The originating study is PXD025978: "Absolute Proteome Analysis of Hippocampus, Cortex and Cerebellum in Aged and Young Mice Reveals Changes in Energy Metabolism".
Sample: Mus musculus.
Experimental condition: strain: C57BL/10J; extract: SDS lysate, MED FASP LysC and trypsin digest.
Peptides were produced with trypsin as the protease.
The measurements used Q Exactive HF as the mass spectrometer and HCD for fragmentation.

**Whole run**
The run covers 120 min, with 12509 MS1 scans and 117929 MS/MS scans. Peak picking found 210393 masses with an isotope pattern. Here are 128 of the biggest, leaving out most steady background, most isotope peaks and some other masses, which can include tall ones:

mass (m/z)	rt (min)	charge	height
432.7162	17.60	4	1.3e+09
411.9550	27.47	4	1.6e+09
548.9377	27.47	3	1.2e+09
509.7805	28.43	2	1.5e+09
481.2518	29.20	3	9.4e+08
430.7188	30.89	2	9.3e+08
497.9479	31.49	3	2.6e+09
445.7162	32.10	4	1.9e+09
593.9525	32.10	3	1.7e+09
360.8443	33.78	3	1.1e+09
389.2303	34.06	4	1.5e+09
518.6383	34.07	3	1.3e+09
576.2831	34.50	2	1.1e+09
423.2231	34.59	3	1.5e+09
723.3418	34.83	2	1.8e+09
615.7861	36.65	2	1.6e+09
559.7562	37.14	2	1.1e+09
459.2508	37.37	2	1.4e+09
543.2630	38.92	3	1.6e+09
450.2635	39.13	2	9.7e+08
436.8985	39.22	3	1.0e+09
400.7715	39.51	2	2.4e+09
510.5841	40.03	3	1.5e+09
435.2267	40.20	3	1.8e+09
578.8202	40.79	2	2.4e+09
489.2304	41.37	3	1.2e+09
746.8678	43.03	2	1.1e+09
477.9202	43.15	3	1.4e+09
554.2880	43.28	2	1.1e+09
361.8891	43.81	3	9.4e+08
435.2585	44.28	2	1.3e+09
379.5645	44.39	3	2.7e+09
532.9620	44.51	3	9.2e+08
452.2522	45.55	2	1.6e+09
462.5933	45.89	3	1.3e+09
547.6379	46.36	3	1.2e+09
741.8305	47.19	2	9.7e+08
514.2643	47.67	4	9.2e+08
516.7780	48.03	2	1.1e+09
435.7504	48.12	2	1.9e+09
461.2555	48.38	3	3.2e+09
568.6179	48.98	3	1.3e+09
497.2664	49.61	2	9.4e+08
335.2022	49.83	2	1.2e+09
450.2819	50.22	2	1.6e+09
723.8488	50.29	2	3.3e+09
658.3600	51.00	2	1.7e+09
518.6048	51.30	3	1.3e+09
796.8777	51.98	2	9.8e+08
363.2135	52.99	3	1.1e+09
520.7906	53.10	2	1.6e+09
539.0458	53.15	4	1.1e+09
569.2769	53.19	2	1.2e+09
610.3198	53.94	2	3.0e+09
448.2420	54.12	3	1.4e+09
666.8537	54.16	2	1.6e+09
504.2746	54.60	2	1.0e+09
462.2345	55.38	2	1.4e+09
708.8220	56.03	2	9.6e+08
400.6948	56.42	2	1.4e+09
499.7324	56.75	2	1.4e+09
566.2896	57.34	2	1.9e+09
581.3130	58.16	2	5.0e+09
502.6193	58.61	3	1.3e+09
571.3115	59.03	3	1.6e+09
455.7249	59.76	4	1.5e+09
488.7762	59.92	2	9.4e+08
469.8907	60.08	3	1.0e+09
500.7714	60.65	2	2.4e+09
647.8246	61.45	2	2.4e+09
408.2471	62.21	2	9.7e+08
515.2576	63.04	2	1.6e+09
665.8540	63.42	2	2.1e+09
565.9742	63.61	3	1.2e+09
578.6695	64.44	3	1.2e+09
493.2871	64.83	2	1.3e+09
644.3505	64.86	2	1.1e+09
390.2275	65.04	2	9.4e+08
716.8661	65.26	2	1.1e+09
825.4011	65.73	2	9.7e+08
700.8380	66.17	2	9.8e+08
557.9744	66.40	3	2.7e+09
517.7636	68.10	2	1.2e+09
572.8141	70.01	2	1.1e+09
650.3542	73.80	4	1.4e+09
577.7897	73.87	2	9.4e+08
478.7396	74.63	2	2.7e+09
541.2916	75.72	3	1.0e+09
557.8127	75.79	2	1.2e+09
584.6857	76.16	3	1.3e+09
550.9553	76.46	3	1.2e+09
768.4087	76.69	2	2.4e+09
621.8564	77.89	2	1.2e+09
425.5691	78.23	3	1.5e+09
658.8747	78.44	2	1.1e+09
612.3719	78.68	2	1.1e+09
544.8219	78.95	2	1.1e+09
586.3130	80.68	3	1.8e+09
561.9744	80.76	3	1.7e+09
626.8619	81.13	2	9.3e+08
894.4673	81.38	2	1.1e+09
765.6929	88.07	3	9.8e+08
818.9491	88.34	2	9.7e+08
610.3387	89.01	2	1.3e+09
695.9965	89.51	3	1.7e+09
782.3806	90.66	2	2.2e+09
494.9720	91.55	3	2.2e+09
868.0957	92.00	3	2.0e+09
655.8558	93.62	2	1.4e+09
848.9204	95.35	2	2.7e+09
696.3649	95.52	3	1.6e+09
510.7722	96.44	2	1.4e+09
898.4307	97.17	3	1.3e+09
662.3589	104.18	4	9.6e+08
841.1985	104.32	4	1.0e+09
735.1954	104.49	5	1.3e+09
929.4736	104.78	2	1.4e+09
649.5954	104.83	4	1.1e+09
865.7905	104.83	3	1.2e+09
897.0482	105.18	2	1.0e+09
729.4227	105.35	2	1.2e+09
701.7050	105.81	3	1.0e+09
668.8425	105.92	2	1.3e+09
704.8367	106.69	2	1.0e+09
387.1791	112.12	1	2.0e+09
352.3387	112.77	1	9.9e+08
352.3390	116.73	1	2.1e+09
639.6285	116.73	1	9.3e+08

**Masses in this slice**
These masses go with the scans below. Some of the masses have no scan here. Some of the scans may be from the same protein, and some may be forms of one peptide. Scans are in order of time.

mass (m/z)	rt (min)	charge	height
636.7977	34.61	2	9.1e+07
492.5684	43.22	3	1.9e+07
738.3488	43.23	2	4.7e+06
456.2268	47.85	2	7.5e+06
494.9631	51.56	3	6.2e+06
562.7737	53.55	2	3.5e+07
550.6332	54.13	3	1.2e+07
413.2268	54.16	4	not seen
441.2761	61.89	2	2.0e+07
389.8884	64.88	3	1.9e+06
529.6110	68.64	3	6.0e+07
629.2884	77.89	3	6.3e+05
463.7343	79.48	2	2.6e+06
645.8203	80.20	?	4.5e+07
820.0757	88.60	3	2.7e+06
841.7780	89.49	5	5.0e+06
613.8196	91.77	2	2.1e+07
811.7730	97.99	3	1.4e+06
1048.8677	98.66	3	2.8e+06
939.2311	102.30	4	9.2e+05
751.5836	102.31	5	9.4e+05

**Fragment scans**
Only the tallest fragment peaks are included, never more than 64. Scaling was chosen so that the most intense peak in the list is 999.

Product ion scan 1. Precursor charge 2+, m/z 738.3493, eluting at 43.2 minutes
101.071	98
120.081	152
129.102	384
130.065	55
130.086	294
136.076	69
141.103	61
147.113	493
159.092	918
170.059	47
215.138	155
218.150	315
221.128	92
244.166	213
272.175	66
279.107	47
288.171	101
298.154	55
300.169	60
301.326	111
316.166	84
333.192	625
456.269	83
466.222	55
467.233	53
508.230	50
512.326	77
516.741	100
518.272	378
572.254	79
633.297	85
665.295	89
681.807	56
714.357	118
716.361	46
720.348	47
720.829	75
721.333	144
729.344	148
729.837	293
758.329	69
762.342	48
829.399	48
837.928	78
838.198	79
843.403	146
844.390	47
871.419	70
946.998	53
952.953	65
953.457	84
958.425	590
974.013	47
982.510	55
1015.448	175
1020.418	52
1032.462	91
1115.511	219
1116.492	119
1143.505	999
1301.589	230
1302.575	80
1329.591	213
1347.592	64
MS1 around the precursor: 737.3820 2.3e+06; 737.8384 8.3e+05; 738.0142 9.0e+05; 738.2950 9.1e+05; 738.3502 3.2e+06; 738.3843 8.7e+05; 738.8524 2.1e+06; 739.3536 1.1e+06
Explained peaks: 101.071: imm Q, 129.102: y1-H2O, 130.086: y1-NH3, 147.113: y1, 159.092: imm W, 272.175: a2, 300.169: b2, 316.166: y2-NH3, 333.192: y2, 456.269: b3, 508.230: b8^2, 518.272: y4, 572.254: b9^2, 633.297: y5, 665.295: b10^2, 681.807: y10^2, 714.357: b5, 729.344: p-H2O^2, 729.837: p-NH3^2, 762.342: y6, 843.403: b6, 958.425: b7, 1015.448: b8, 1020.418: y8, 1115.511: a9, 1143.505: b9, 1301.589: a10, 1329.591: b10
Peptide: LWREEEDGQWK (99%)
From: Protein SEC13 homolog (Sec13, Q9D1M0)

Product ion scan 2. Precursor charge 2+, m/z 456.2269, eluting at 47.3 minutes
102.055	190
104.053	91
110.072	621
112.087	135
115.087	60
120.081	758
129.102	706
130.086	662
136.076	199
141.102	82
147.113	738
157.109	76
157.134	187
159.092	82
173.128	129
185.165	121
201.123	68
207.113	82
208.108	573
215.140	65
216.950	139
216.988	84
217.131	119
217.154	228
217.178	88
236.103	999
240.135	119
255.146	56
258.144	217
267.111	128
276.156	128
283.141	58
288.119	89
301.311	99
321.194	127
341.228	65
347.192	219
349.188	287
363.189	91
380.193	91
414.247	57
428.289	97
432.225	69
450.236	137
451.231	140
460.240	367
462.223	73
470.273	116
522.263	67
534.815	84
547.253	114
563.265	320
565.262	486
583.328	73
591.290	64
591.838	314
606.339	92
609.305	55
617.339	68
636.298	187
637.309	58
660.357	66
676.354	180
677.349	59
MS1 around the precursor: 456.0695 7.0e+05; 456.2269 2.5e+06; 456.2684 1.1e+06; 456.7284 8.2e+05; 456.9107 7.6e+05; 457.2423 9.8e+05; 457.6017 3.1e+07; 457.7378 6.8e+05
Explained peaks: 102.055: imm E, 129.102: y1-H2O, 130.086: y1-NH3, 136.076: imm Y, 147.113: y1, 258.144: y2-H2O, 276.156: y2, 347.192: y3, 432.225: b4-H2O, 450.236: b4, 462.223: y4, 547.253: b5-H2O, 565.262: b5, 636.298: b6
Peptide: KYSADAEK (95%)
From: Cohesin subunit SA-1 (Stag1, Q9D3E6)

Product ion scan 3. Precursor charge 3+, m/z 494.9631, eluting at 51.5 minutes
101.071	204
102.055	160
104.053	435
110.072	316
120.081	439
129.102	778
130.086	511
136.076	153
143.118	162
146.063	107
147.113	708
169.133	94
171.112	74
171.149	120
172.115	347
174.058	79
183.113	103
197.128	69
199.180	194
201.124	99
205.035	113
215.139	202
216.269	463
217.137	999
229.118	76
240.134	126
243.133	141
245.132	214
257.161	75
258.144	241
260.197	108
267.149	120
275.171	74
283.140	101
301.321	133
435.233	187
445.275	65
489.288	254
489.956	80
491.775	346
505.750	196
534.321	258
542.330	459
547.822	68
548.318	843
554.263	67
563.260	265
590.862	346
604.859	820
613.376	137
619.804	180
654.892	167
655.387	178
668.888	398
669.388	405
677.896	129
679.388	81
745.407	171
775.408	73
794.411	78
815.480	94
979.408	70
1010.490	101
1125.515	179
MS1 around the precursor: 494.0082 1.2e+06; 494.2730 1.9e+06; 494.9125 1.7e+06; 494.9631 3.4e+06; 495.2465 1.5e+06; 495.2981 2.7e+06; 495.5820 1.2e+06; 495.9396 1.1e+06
Explained peaks: 101.071: imm Q, 102.055: imm E, 129.102: y1-H2O, 130.086: y1-NH3, 147.113: y1, 257.161: y2-H2O, 258.144: y2-NH3, 275.171: y2, 435.233: b7^2, 489.288: p-NH3^3, 491.775: b8^2, 548.318: b9^2, 604.859: b10^2, 668.888: b11^2, 669.388: b11^2 M+1
Peptide: RANERLELLLQK (90%)
From: Cohesin subunit SA-1 (Stag1, Q9D3E6) (or a close relative)
Probably mixed in: MLLDSEDHPGQLK, 3+, precursor 494.92. Ions: 245.132: b2, 260.197: y2, 445.275: y4, 542.330: y5, 679.388: y6, 794.411: y7, 1010.490: y9, 1125.515: y10

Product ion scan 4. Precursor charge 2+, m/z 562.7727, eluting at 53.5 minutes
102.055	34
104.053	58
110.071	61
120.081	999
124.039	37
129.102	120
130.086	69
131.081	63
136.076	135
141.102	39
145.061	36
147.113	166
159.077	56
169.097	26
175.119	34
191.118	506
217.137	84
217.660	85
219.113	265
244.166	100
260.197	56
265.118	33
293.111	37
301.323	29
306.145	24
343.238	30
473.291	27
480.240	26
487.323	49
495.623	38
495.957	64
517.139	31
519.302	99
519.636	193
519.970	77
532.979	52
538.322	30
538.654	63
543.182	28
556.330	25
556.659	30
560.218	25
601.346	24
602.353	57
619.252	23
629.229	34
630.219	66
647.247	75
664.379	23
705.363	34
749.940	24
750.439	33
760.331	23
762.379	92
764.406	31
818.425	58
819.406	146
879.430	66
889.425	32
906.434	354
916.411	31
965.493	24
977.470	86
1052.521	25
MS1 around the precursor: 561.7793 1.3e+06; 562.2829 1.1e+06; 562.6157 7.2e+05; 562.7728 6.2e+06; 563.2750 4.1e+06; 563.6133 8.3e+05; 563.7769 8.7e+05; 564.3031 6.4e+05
Explained peaks: 120.081: imm F, 129.102: y1-H2O, 130.086: y1-NH3, 131.081: int AS-CO, 145.061: int SG, 147.113: y1, 159.077: int AS, 191.118: a2, 219.113: b2, 260.197: y2, 306.145: b3, 487.323: y4, 602.353: y5, 705.363: y6, 762.379: y7, 819.406: y8, 906.434: y9, 977.470: y10
Peptide: FASGGCDNLIK (99%)
From: Protein SEC13 homolog (Sec13, Q9D1M0)

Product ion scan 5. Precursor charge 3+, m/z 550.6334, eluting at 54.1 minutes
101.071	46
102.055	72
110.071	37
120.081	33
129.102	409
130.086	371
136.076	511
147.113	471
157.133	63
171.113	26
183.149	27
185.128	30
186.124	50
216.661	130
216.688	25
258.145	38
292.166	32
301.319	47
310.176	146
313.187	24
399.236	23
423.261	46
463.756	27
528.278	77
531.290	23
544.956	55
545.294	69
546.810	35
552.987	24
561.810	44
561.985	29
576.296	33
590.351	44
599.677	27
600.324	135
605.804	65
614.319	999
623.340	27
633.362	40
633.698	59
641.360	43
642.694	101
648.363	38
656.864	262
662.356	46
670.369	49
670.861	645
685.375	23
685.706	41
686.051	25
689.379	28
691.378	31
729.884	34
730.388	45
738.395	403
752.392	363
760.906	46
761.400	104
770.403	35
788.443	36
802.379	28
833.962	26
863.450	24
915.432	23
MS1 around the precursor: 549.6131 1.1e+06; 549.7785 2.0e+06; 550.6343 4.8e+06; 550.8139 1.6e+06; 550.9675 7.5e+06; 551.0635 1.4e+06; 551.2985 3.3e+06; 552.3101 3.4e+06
Explained peaks: 102.055: imm E, 129.102: y1-H2O, 130.086: y1-NH3, 136.076: imm Y, 147.113: y1, 292.166: y2-H2O, 310.176: y2, 399.236: b3, 423.261: y3, 463.756: b7^2, 528.278: b4, 544.956: p-NH3^3, 545.294: p-NH3^3 M+1, 561.810: y9^2, 605.804: b10-NH3^2, 614.319: b10^2, 623.340: y5, 641.360: b5, 670.861: b11^2, 738.395: y12-H2O^2, 752.392: b12^2, 770.403: b6
Peptide: RLEELERTAELYK (99%)
From: PRKCA-binding protein (Pick1, Q62083)

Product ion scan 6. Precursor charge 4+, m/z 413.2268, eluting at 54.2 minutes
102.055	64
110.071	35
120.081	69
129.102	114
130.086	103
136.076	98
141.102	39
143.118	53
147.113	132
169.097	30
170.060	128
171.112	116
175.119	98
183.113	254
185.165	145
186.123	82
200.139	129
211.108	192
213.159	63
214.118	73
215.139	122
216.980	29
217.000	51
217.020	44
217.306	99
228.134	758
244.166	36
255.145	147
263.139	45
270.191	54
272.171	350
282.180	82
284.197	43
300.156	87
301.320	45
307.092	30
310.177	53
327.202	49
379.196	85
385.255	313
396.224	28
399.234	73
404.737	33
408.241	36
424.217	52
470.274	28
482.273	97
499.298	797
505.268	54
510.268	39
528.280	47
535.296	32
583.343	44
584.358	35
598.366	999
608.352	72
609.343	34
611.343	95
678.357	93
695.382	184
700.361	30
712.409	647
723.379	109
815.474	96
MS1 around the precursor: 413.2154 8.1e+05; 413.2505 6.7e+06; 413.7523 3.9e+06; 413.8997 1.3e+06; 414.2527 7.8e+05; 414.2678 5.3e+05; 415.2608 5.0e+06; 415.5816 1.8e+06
The same neutral mass as scan 5, in a different charge state and at about the same time. Shared peaks include that scan's b3, b4, y1 and y2.
Explained peaks: 102.055: imm E, 129.102: y1-H2O, 130.086: y1-NH3, 136.076: imm Y, 147.113: y1, 270.191: b2, 310.177: y2, 399.234: b3, 505.268: y8^2, 510.268: b4-H2O, 528.280: b4
Peptide: RLEELERTAELYK (90%)
From: PRKCA-binding protein (Pick1, Q62083)
Probably mixed in: LNVNLPR, 2+, precursor 413.25. Ions: 175.119: y1, 228.134: b2, 272.171: y2, 327.202: b3, 385.255: y3, 499.298: y4, 598.366: y5, 712.409: y6

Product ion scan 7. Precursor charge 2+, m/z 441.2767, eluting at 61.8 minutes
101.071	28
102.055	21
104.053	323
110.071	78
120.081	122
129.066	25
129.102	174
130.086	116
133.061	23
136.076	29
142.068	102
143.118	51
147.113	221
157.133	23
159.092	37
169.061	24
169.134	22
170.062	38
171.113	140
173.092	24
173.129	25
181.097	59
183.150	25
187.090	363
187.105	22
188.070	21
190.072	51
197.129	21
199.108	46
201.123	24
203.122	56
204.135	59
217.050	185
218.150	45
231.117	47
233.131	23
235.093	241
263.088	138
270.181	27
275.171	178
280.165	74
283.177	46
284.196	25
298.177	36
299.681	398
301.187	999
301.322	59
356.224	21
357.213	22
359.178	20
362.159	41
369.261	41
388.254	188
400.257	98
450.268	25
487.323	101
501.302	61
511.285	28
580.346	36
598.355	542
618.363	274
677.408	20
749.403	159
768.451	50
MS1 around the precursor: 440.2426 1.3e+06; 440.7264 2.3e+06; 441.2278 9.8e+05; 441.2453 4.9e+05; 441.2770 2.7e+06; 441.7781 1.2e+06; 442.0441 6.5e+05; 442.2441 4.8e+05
Explained peaks: 129.102: y1-H2O, 130.086: y1-NH3, 143.118: a2, 147.113: y1, 169.134: int VP-CO, 171.113: b2, 173.129: int TV-CO, 181.097: int PT-H2O, 187.105: y2-NH3, 197.129: int VP, 199.108: int PT, 201.123: int TV, 204.135: y2, 280.165: int PTV-H2O, 283.177: y3-H2O, 284.196: b3, 298.177: int PTV, 299.681: y6^2, 301.187: y3, 356.224: y7^2, 400.257: y4, 501.302: y5, 580.346: y6-H2O, 598.355: y6
Peptide: LGIPTVPGK (99%)
From: PRKCA-binding protein (Pick1, Q62083)
Probably mixed in: MMMVLGAK, 2+, precursor 440.73. Ions: 218.150: y2, 263.088: b2, 275.171: y3, 388.254: y4, 487.323: y5, 618.363: y6, 749.403: y7

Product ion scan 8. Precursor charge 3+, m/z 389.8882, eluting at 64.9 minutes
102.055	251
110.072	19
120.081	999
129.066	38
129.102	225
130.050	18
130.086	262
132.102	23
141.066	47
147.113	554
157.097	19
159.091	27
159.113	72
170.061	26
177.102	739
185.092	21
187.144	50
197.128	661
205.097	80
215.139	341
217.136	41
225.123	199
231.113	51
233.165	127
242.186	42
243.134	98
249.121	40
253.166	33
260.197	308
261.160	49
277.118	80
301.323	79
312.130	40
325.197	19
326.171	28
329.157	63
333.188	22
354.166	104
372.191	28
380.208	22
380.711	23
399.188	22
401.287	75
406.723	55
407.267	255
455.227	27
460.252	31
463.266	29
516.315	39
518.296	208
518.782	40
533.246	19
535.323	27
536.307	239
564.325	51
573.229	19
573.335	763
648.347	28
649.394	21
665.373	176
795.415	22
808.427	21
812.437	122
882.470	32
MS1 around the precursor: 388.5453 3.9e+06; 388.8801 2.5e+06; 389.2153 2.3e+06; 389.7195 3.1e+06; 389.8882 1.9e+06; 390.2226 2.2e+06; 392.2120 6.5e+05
Explained peaks: 102.055: imm E, 120.081: imm F, 129.102: y1-H2O, 130.086: y1-NH3, 147.113: y1, 215.139: a2, 225.123: b2-H2O, 243.134: b2, 333.188: y5^2, 406.723: y6^2, 463.266: y7^2, 518.782: y8-H2O^2, 564.325: y4, 648.347: y5-NH3, 665.373: y5, 795.415: y6-NH3, 812.437: y6
Peptide: LELFTNRFK (98%)
From: Cohesin subunit SA-1 (Stag1, Q9D3E6)

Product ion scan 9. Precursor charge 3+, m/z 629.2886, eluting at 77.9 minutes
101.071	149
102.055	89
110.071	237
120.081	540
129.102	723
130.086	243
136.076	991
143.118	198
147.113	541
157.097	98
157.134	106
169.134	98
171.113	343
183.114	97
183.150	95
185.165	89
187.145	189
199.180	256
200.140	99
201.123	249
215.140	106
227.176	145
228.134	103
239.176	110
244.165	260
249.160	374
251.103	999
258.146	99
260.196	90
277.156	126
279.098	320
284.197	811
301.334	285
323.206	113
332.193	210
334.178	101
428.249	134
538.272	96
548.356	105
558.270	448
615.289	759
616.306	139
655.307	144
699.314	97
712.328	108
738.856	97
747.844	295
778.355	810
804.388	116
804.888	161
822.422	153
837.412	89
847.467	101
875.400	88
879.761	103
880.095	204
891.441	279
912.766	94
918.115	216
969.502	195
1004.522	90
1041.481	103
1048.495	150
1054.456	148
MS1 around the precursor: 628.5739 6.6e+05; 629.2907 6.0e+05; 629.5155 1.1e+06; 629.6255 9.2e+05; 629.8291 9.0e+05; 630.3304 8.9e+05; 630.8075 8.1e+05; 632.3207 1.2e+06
Explained peaks: 101.071: imm Q, 110.071: imm H, 120.081: imm F, 129.102: y1-H2O, 130.086: y1-NH3, 136.076: imm Y, 147.113: y1, 251.103: a2, 258.146: y2-NH3, 279.098: b2, 332.193: y3, 712.328: y12^2, 747.844: y13^2, 804.388: y14^2, 804.888: y14^2 M+1, 969.502: y8
Peptide: DYIADDSHFYVLDGQK (90%)
From: Sodium channel protein type 3 subunit alpha (Scn3a, A2ASI5)

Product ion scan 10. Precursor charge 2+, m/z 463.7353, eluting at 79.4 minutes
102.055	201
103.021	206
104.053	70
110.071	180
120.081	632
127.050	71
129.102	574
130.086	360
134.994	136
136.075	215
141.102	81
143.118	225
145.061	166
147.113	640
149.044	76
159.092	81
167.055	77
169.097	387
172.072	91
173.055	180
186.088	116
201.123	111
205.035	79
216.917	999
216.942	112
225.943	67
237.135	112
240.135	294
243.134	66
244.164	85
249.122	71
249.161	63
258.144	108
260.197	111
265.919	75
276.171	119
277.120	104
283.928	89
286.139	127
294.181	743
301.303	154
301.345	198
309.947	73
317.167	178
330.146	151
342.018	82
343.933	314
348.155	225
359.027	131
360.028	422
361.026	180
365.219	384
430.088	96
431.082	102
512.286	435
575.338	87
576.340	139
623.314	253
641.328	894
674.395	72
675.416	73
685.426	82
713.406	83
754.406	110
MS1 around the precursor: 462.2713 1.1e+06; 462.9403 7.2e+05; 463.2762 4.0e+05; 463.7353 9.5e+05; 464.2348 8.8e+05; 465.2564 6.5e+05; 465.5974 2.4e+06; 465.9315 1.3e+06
Explained peaks: 102.055: imm E, 120.081: imm F, 129.102: y1-H2O, 130.086: y1-NH3, 145.061: a2, 147.113: y1, 173.055: b2, 258.144: a3, 276.171: y2-H2O, 286.139: b3, 294.181: y2, 330.146: int EFA-H2O, 348.155: int EFA, 365.219: y3, 512.286: y4, 623.314: y5-H2O, 641.328: y5, 754.406: y6
Peptide: DGIEFAFK (99%)
From: Cohesin subunit SA-1 (Stag1, Q9D3E6) (or a close relative)

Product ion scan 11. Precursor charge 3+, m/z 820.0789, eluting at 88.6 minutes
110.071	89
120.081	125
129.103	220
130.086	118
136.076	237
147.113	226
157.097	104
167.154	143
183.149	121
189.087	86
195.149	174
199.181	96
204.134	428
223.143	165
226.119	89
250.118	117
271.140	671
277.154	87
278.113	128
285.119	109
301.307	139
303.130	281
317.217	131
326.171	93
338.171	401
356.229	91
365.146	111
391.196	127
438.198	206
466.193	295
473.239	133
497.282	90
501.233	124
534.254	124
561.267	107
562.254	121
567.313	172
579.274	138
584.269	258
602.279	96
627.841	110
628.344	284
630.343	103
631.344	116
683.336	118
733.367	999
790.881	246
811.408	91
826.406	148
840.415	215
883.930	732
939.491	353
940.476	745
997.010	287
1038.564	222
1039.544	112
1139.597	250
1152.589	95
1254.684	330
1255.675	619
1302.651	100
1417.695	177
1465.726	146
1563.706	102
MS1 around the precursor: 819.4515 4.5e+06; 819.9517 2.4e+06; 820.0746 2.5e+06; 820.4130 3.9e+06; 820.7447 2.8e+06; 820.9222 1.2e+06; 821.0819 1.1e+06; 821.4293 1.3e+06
Explained peaks: 129.103: y1-H2O, 130.086: y1-NH3, 136.076: imm Y, 147.113: y1, 189.087: b2, 204.134: y2, 250.118: int NY-CO, 277.154: int YL, 278.113: int NY, 285.119: b3-H2O, 303.130: b3, 317.217: y3, 365.146: int SNY, 391.196: int NYL, 438.198: a4, 466.193: b4, 561.267: b5-H2O, 562.254: b5-NH3, 567.313: y5, 579.274: b5, 733.367: y14^2, 790.881: y15^2, 840.415: y16^2, 883.930: y17^2, 940.476: y18^2, 997.010: y19^2, 1465.726: y14
Peptide: TSNYLISVDPTDLSRGGDSYIGK (90%)
From: Tubby protein (Tub, P50586)

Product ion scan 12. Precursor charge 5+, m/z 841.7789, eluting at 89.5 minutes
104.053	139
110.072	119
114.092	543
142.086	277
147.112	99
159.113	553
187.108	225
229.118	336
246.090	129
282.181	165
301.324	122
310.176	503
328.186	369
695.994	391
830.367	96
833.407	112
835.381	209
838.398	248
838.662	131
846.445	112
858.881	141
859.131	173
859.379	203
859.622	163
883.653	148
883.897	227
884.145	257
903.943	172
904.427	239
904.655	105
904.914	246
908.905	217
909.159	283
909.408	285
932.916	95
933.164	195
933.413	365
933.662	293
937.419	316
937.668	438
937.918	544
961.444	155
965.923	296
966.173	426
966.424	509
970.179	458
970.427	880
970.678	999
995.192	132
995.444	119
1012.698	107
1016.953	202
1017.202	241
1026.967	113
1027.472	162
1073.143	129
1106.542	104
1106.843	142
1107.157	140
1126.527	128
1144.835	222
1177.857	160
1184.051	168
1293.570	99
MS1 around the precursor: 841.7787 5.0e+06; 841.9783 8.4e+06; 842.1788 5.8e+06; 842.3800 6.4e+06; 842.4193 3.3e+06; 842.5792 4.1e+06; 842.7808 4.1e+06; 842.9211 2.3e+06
Explained peaks: 104.053: imm M, 110.072: imm H, 114.092: a1, 142.086: b1, 147.112: y1, 229.118: b2, 310.176: b3-H2O, 328.186: b3, 835.381: y22^3, 903.943: y16^2, 1126.527: y20^2, 1144.835: y30^3, 1177.857: y31^3
Peptide: [Acetyl]-VSVMNTVDTSHEDMIHDAQMDYYGTRLATCSSDRSVK (90%)
From: Protein SEC13 homolog (Sec13, Q9D1M0)

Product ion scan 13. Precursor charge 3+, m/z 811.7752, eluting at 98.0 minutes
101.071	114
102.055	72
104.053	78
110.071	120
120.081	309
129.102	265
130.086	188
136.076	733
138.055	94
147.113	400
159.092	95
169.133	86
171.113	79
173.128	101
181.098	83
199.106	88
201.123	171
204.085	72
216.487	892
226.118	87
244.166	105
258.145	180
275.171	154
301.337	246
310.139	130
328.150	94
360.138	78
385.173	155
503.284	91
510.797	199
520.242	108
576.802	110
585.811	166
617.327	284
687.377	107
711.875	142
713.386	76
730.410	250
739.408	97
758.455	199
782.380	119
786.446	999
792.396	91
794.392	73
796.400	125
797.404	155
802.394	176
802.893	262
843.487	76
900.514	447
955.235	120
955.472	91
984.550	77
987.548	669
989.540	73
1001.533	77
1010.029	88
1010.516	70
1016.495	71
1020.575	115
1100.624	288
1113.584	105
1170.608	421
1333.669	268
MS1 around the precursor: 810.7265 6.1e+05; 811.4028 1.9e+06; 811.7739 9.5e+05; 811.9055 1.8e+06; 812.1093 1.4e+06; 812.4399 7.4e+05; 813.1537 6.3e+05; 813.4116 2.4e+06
Explained peaks: 101.071: imm Q, 102.055: imm E, 129.102: y1-H2O, 130.086: y1-NH3, 136.076: imm Y, 147.113: y1, 171.113: int GL, 173.128: a2, 181.098: int PT-H2O, 199.106: int PT, 201.123: b2, 258.145: y2-NH3, 275.171: y2, 310.139: int PTE-H2O, 328.150: int PTE, 385.173: int PTEG, 503.284: y4, 576.802: b12-H2O^2, 585.811: b12^2, 617.327: y5, 687.377: b7, 713.386: y6-NH3, 730.410: y6, 758.455: a8, 786.446: b8, 843.487: y7, 900.514: y8, 984.550: b10, 987.548: y9, 1100.624: y10, 1113.584: b11, 1170.608: b12, 1333.669: b13
Peptide: TVVRGSSVPTEGYISGLLNDIQK (90%)
From: Serine/threonine-protein kinase PAK 6 (Pak6, Q3ULB5)

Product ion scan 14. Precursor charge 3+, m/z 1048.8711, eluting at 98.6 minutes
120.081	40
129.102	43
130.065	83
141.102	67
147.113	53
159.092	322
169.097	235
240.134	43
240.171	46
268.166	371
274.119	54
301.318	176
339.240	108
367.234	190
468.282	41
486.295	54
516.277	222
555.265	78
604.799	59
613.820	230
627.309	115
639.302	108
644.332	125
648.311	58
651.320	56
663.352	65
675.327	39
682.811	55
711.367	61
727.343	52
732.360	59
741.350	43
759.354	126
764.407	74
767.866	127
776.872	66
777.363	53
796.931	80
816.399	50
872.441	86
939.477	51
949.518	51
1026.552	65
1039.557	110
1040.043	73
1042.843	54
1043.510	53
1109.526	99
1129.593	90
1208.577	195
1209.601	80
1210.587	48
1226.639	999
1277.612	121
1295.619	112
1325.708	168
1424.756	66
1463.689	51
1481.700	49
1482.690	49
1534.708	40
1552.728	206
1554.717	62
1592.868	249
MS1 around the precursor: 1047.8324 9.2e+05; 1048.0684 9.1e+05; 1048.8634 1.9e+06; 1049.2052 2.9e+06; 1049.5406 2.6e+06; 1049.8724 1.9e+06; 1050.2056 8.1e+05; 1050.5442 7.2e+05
Explained peaks: 129.102: y1-H2O, 141.102: int AP-CO, 147.113: y1, 159.092: imm W, 169.097: int AP, 240.134: int APA, 268.166: int PAV, 274.119: int SW, 367.234: int PAVV, 468.282: int PGSLI, 516.277: y5, 555.265: b11^2, 604.799: b12^2, 613.820: y12^2, 627.309: y6-NH3, 639.302: b13-H2O^2, 644.332: y6, 648.311: b13^2, 651.320: b6, 663.352: y13^2, 732.360: b14-H2O^2, 741.350: b14^2, 759.354: y7, 764.407: b7, 767.866: b15-H2O^2, 776.872: b15^2, 796.931: y16^2, 816.399: b16-H2O^2, 872.441: y8, 1109.526: b11, 1129.593: y11, 1208.577: b12, 1209.601: y12-NH3, 1226.639: y12, 1277.612: b13-H2O, 1295.619: b13, 1325.708: y13, 1424.756: y14, 1463.689: b14-H2O, 1481.700: b14, 1534.708: b15-H2O, 1552.728: b15, 1592.868: y16
Peptide: INNAHTIGCNAVSWAPAVVPGSLIDQPSGQK (99%)
From: Protein SEC13 homolog (Sec13, Q9D1M0)

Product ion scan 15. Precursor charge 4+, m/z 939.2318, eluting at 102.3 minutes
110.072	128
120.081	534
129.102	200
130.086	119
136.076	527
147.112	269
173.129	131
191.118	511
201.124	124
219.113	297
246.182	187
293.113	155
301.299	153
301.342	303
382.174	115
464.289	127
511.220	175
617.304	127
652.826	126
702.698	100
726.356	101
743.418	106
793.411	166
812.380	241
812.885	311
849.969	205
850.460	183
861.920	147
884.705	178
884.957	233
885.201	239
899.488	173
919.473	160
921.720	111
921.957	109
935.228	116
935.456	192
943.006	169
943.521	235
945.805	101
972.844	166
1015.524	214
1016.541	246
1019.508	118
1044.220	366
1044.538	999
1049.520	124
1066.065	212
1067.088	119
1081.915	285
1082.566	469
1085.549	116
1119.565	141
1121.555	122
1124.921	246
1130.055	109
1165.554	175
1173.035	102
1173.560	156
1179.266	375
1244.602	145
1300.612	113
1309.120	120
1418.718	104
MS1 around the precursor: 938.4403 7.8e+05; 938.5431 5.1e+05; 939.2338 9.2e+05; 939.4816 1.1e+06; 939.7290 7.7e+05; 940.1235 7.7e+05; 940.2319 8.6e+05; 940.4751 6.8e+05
Explained peaks: 110.072: imm H, 120.081: imm F, 129.102: y1-H2O, 130.086: y1-NH3, 136.076: imm Y, 147.112: y1, 173.129: int LS-CO, 191.118: a2, 201.124: int LS, 219.113: b2, 246.182: y2, 293.113: int YE, 382.174: b3, 464.289: y4, 511.220: b4, 617.304: b10^2, 652.826: b11^2, 726.356: b12^2, 793.411: y15^2, 812.380: b14^2, 812.885: b14^2 M+1, 849.969: y16^2, 861.920: b15^2, 884.705: y32^4, 884.957: y32^4 M+1, 885.201: y32^4 M+2, 899.488: y17^2, 919.473: y9, 935.456: b16^2, 943.006: y18^2, 945.805: b25^3, 1016.541: y19^2, 1019.508: b18-H2O^2, 1044.220: y29^3, 1066.065: y20^2, 1081.915: y30^3, 1124.921: y31^3, 1179.266: y32^3
Peptide: AFYELSQTHRAFGDVFSVIGVREPQPAASEAFVK (99%)
From: PRKCA-binding protein (Pick1, Q62083)

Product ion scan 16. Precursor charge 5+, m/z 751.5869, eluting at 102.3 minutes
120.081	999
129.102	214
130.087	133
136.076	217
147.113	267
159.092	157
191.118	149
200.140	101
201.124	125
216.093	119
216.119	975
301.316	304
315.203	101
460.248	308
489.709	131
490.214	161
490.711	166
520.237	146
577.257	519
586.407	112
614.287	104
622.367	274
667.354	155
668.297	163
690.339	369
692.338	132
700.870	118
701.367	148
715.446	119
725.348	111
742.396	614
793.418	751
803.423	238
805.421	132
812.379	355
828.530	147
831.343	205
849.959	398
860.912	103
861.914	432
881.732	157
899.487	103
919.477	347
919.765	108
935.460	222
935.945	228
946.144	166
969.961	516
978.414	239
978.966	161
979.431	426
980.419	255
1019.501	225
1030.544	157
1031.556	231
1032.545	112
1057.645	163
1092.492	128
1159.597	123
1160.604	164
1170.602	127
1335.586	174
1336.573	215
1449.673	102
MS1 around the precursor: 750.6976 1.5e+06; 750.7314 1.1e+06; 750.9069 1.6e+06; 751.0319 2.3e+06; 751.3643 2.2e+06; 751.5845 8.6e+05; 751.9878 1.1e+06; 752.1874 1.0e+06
Same neutral mass as scan 15, in a different charge state and at about the same time. Recurring here: that scan's b14^2, b15^2, b16^2, y1, y9, y15^2, y16^2 and y17^2.
Explained peaks: 120.081: imm F, 129.102: y1-H2O, 130.087: y1-NH3, 136.076: imm Y, 147.113: y1, 191.118: a2, 460.248: y9^2, 793.418: y15^2, 812.379: b14^2, 849.959: y16^2, 861.914: b15^2, 899.487: y17^2, 919.477: y9, 935.460: b16^2, 969.961: b17-H2O^2, 978.966: b17^2, 1019.501: b18-H2O^2
Peptide: AFYELSQTHRAFGDVFSVIGVREPQPAASEAFVK (60%)
From: PRKCA-binding protein (Pick1, Q62083), if the peptide is right
Probably mixed in: RDENVCNFLEGGLLIGGSDNK, 3+, precursor 750.70. Ions: 520.237: y5, 577.257: y6, 614.287: b5, 690.339: y7, 803.423: y8, 831.343: b7, 978.414: b8, 1030.544: y11, 1159.597: y12

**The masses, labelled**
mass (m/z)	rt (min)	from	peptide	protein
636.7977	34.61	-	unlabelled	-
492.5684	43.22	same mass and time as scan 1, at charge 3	LWREEEDGQWK	Sec13
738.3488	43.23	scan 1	LWREEEDGQWK	Sec13
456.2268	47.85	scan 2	KYSADAEK	Stag1
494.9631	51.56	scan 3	RANERLELLLQK	Stag1 (or a close relative)
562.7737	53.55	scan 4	FASGGCDNLIK	Sec13
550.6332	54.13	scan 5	RLEELERTAELYK	Pick1
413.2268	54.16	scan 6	RLEELERTAELYK	Pick1
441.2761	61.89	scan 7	LGIPTVPGK	Pick1
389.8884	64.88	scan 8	LELFTNRFK	Stag1
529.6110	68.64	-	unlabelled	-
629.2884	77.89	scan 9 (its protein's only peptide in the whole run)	DYIADDSHFYVLDGQK	Scn3a (rests on one peptide)
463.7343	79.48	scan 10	DGIEFAFK	Stag1 (or a close relative)
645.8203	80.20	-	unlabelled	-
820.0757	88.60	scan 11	TSNYLISVDPTDLSRGGDSYIGK	Tub
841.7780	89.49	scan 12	[Acetyl]-VSVMNTVDTSHEDMIHDAQMDYYGTRLATCSSDRSVK	Sec13
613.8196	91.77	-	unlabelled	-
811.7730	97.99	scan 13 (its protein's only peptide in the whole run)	TVVRGSSVPTEGYISGLLNDIQK	Pak6 (rests on one peptide)
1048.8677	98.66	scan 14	INNAHTIGCNAVSWAPAVVPGSLIDQPSGQK	Sec13
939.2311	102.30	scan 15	AFYELSQTHRAFGDVFSVIGVREPQPAASEAFVK	Pick1
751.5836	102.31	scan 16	AFYELSQTHRAFGDVFSVIGVREPQPAASEAFVK (uncertain)	Pick1, if the peptide is right

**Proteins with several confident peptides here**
- Scans 1, 4, 12 and 14: 4 peptides of Protein SEC13 homolog (Sec13, Q9D1M0). These scans cover residues 2-38, 145-175 and 182-203 of its 322 residues.
- Scans 2, 3, 8 and 10: 4 peptides of Cohesin subunit SA-1 (Stag1, Q9D3E6). These scans cover residues 262-273, 367-375, 581-588 and 980-987 of its 1258 residues. 2 of the peptides could also come from a close relative.
- Scans 5, 6, 7 and 15: 3 peptides of PRKCA-binding protein (Pick1, Q62083). These scans cover residues 14-22, 152-164 and 176-209 of its 416 residues. Scan 16 may belong here too.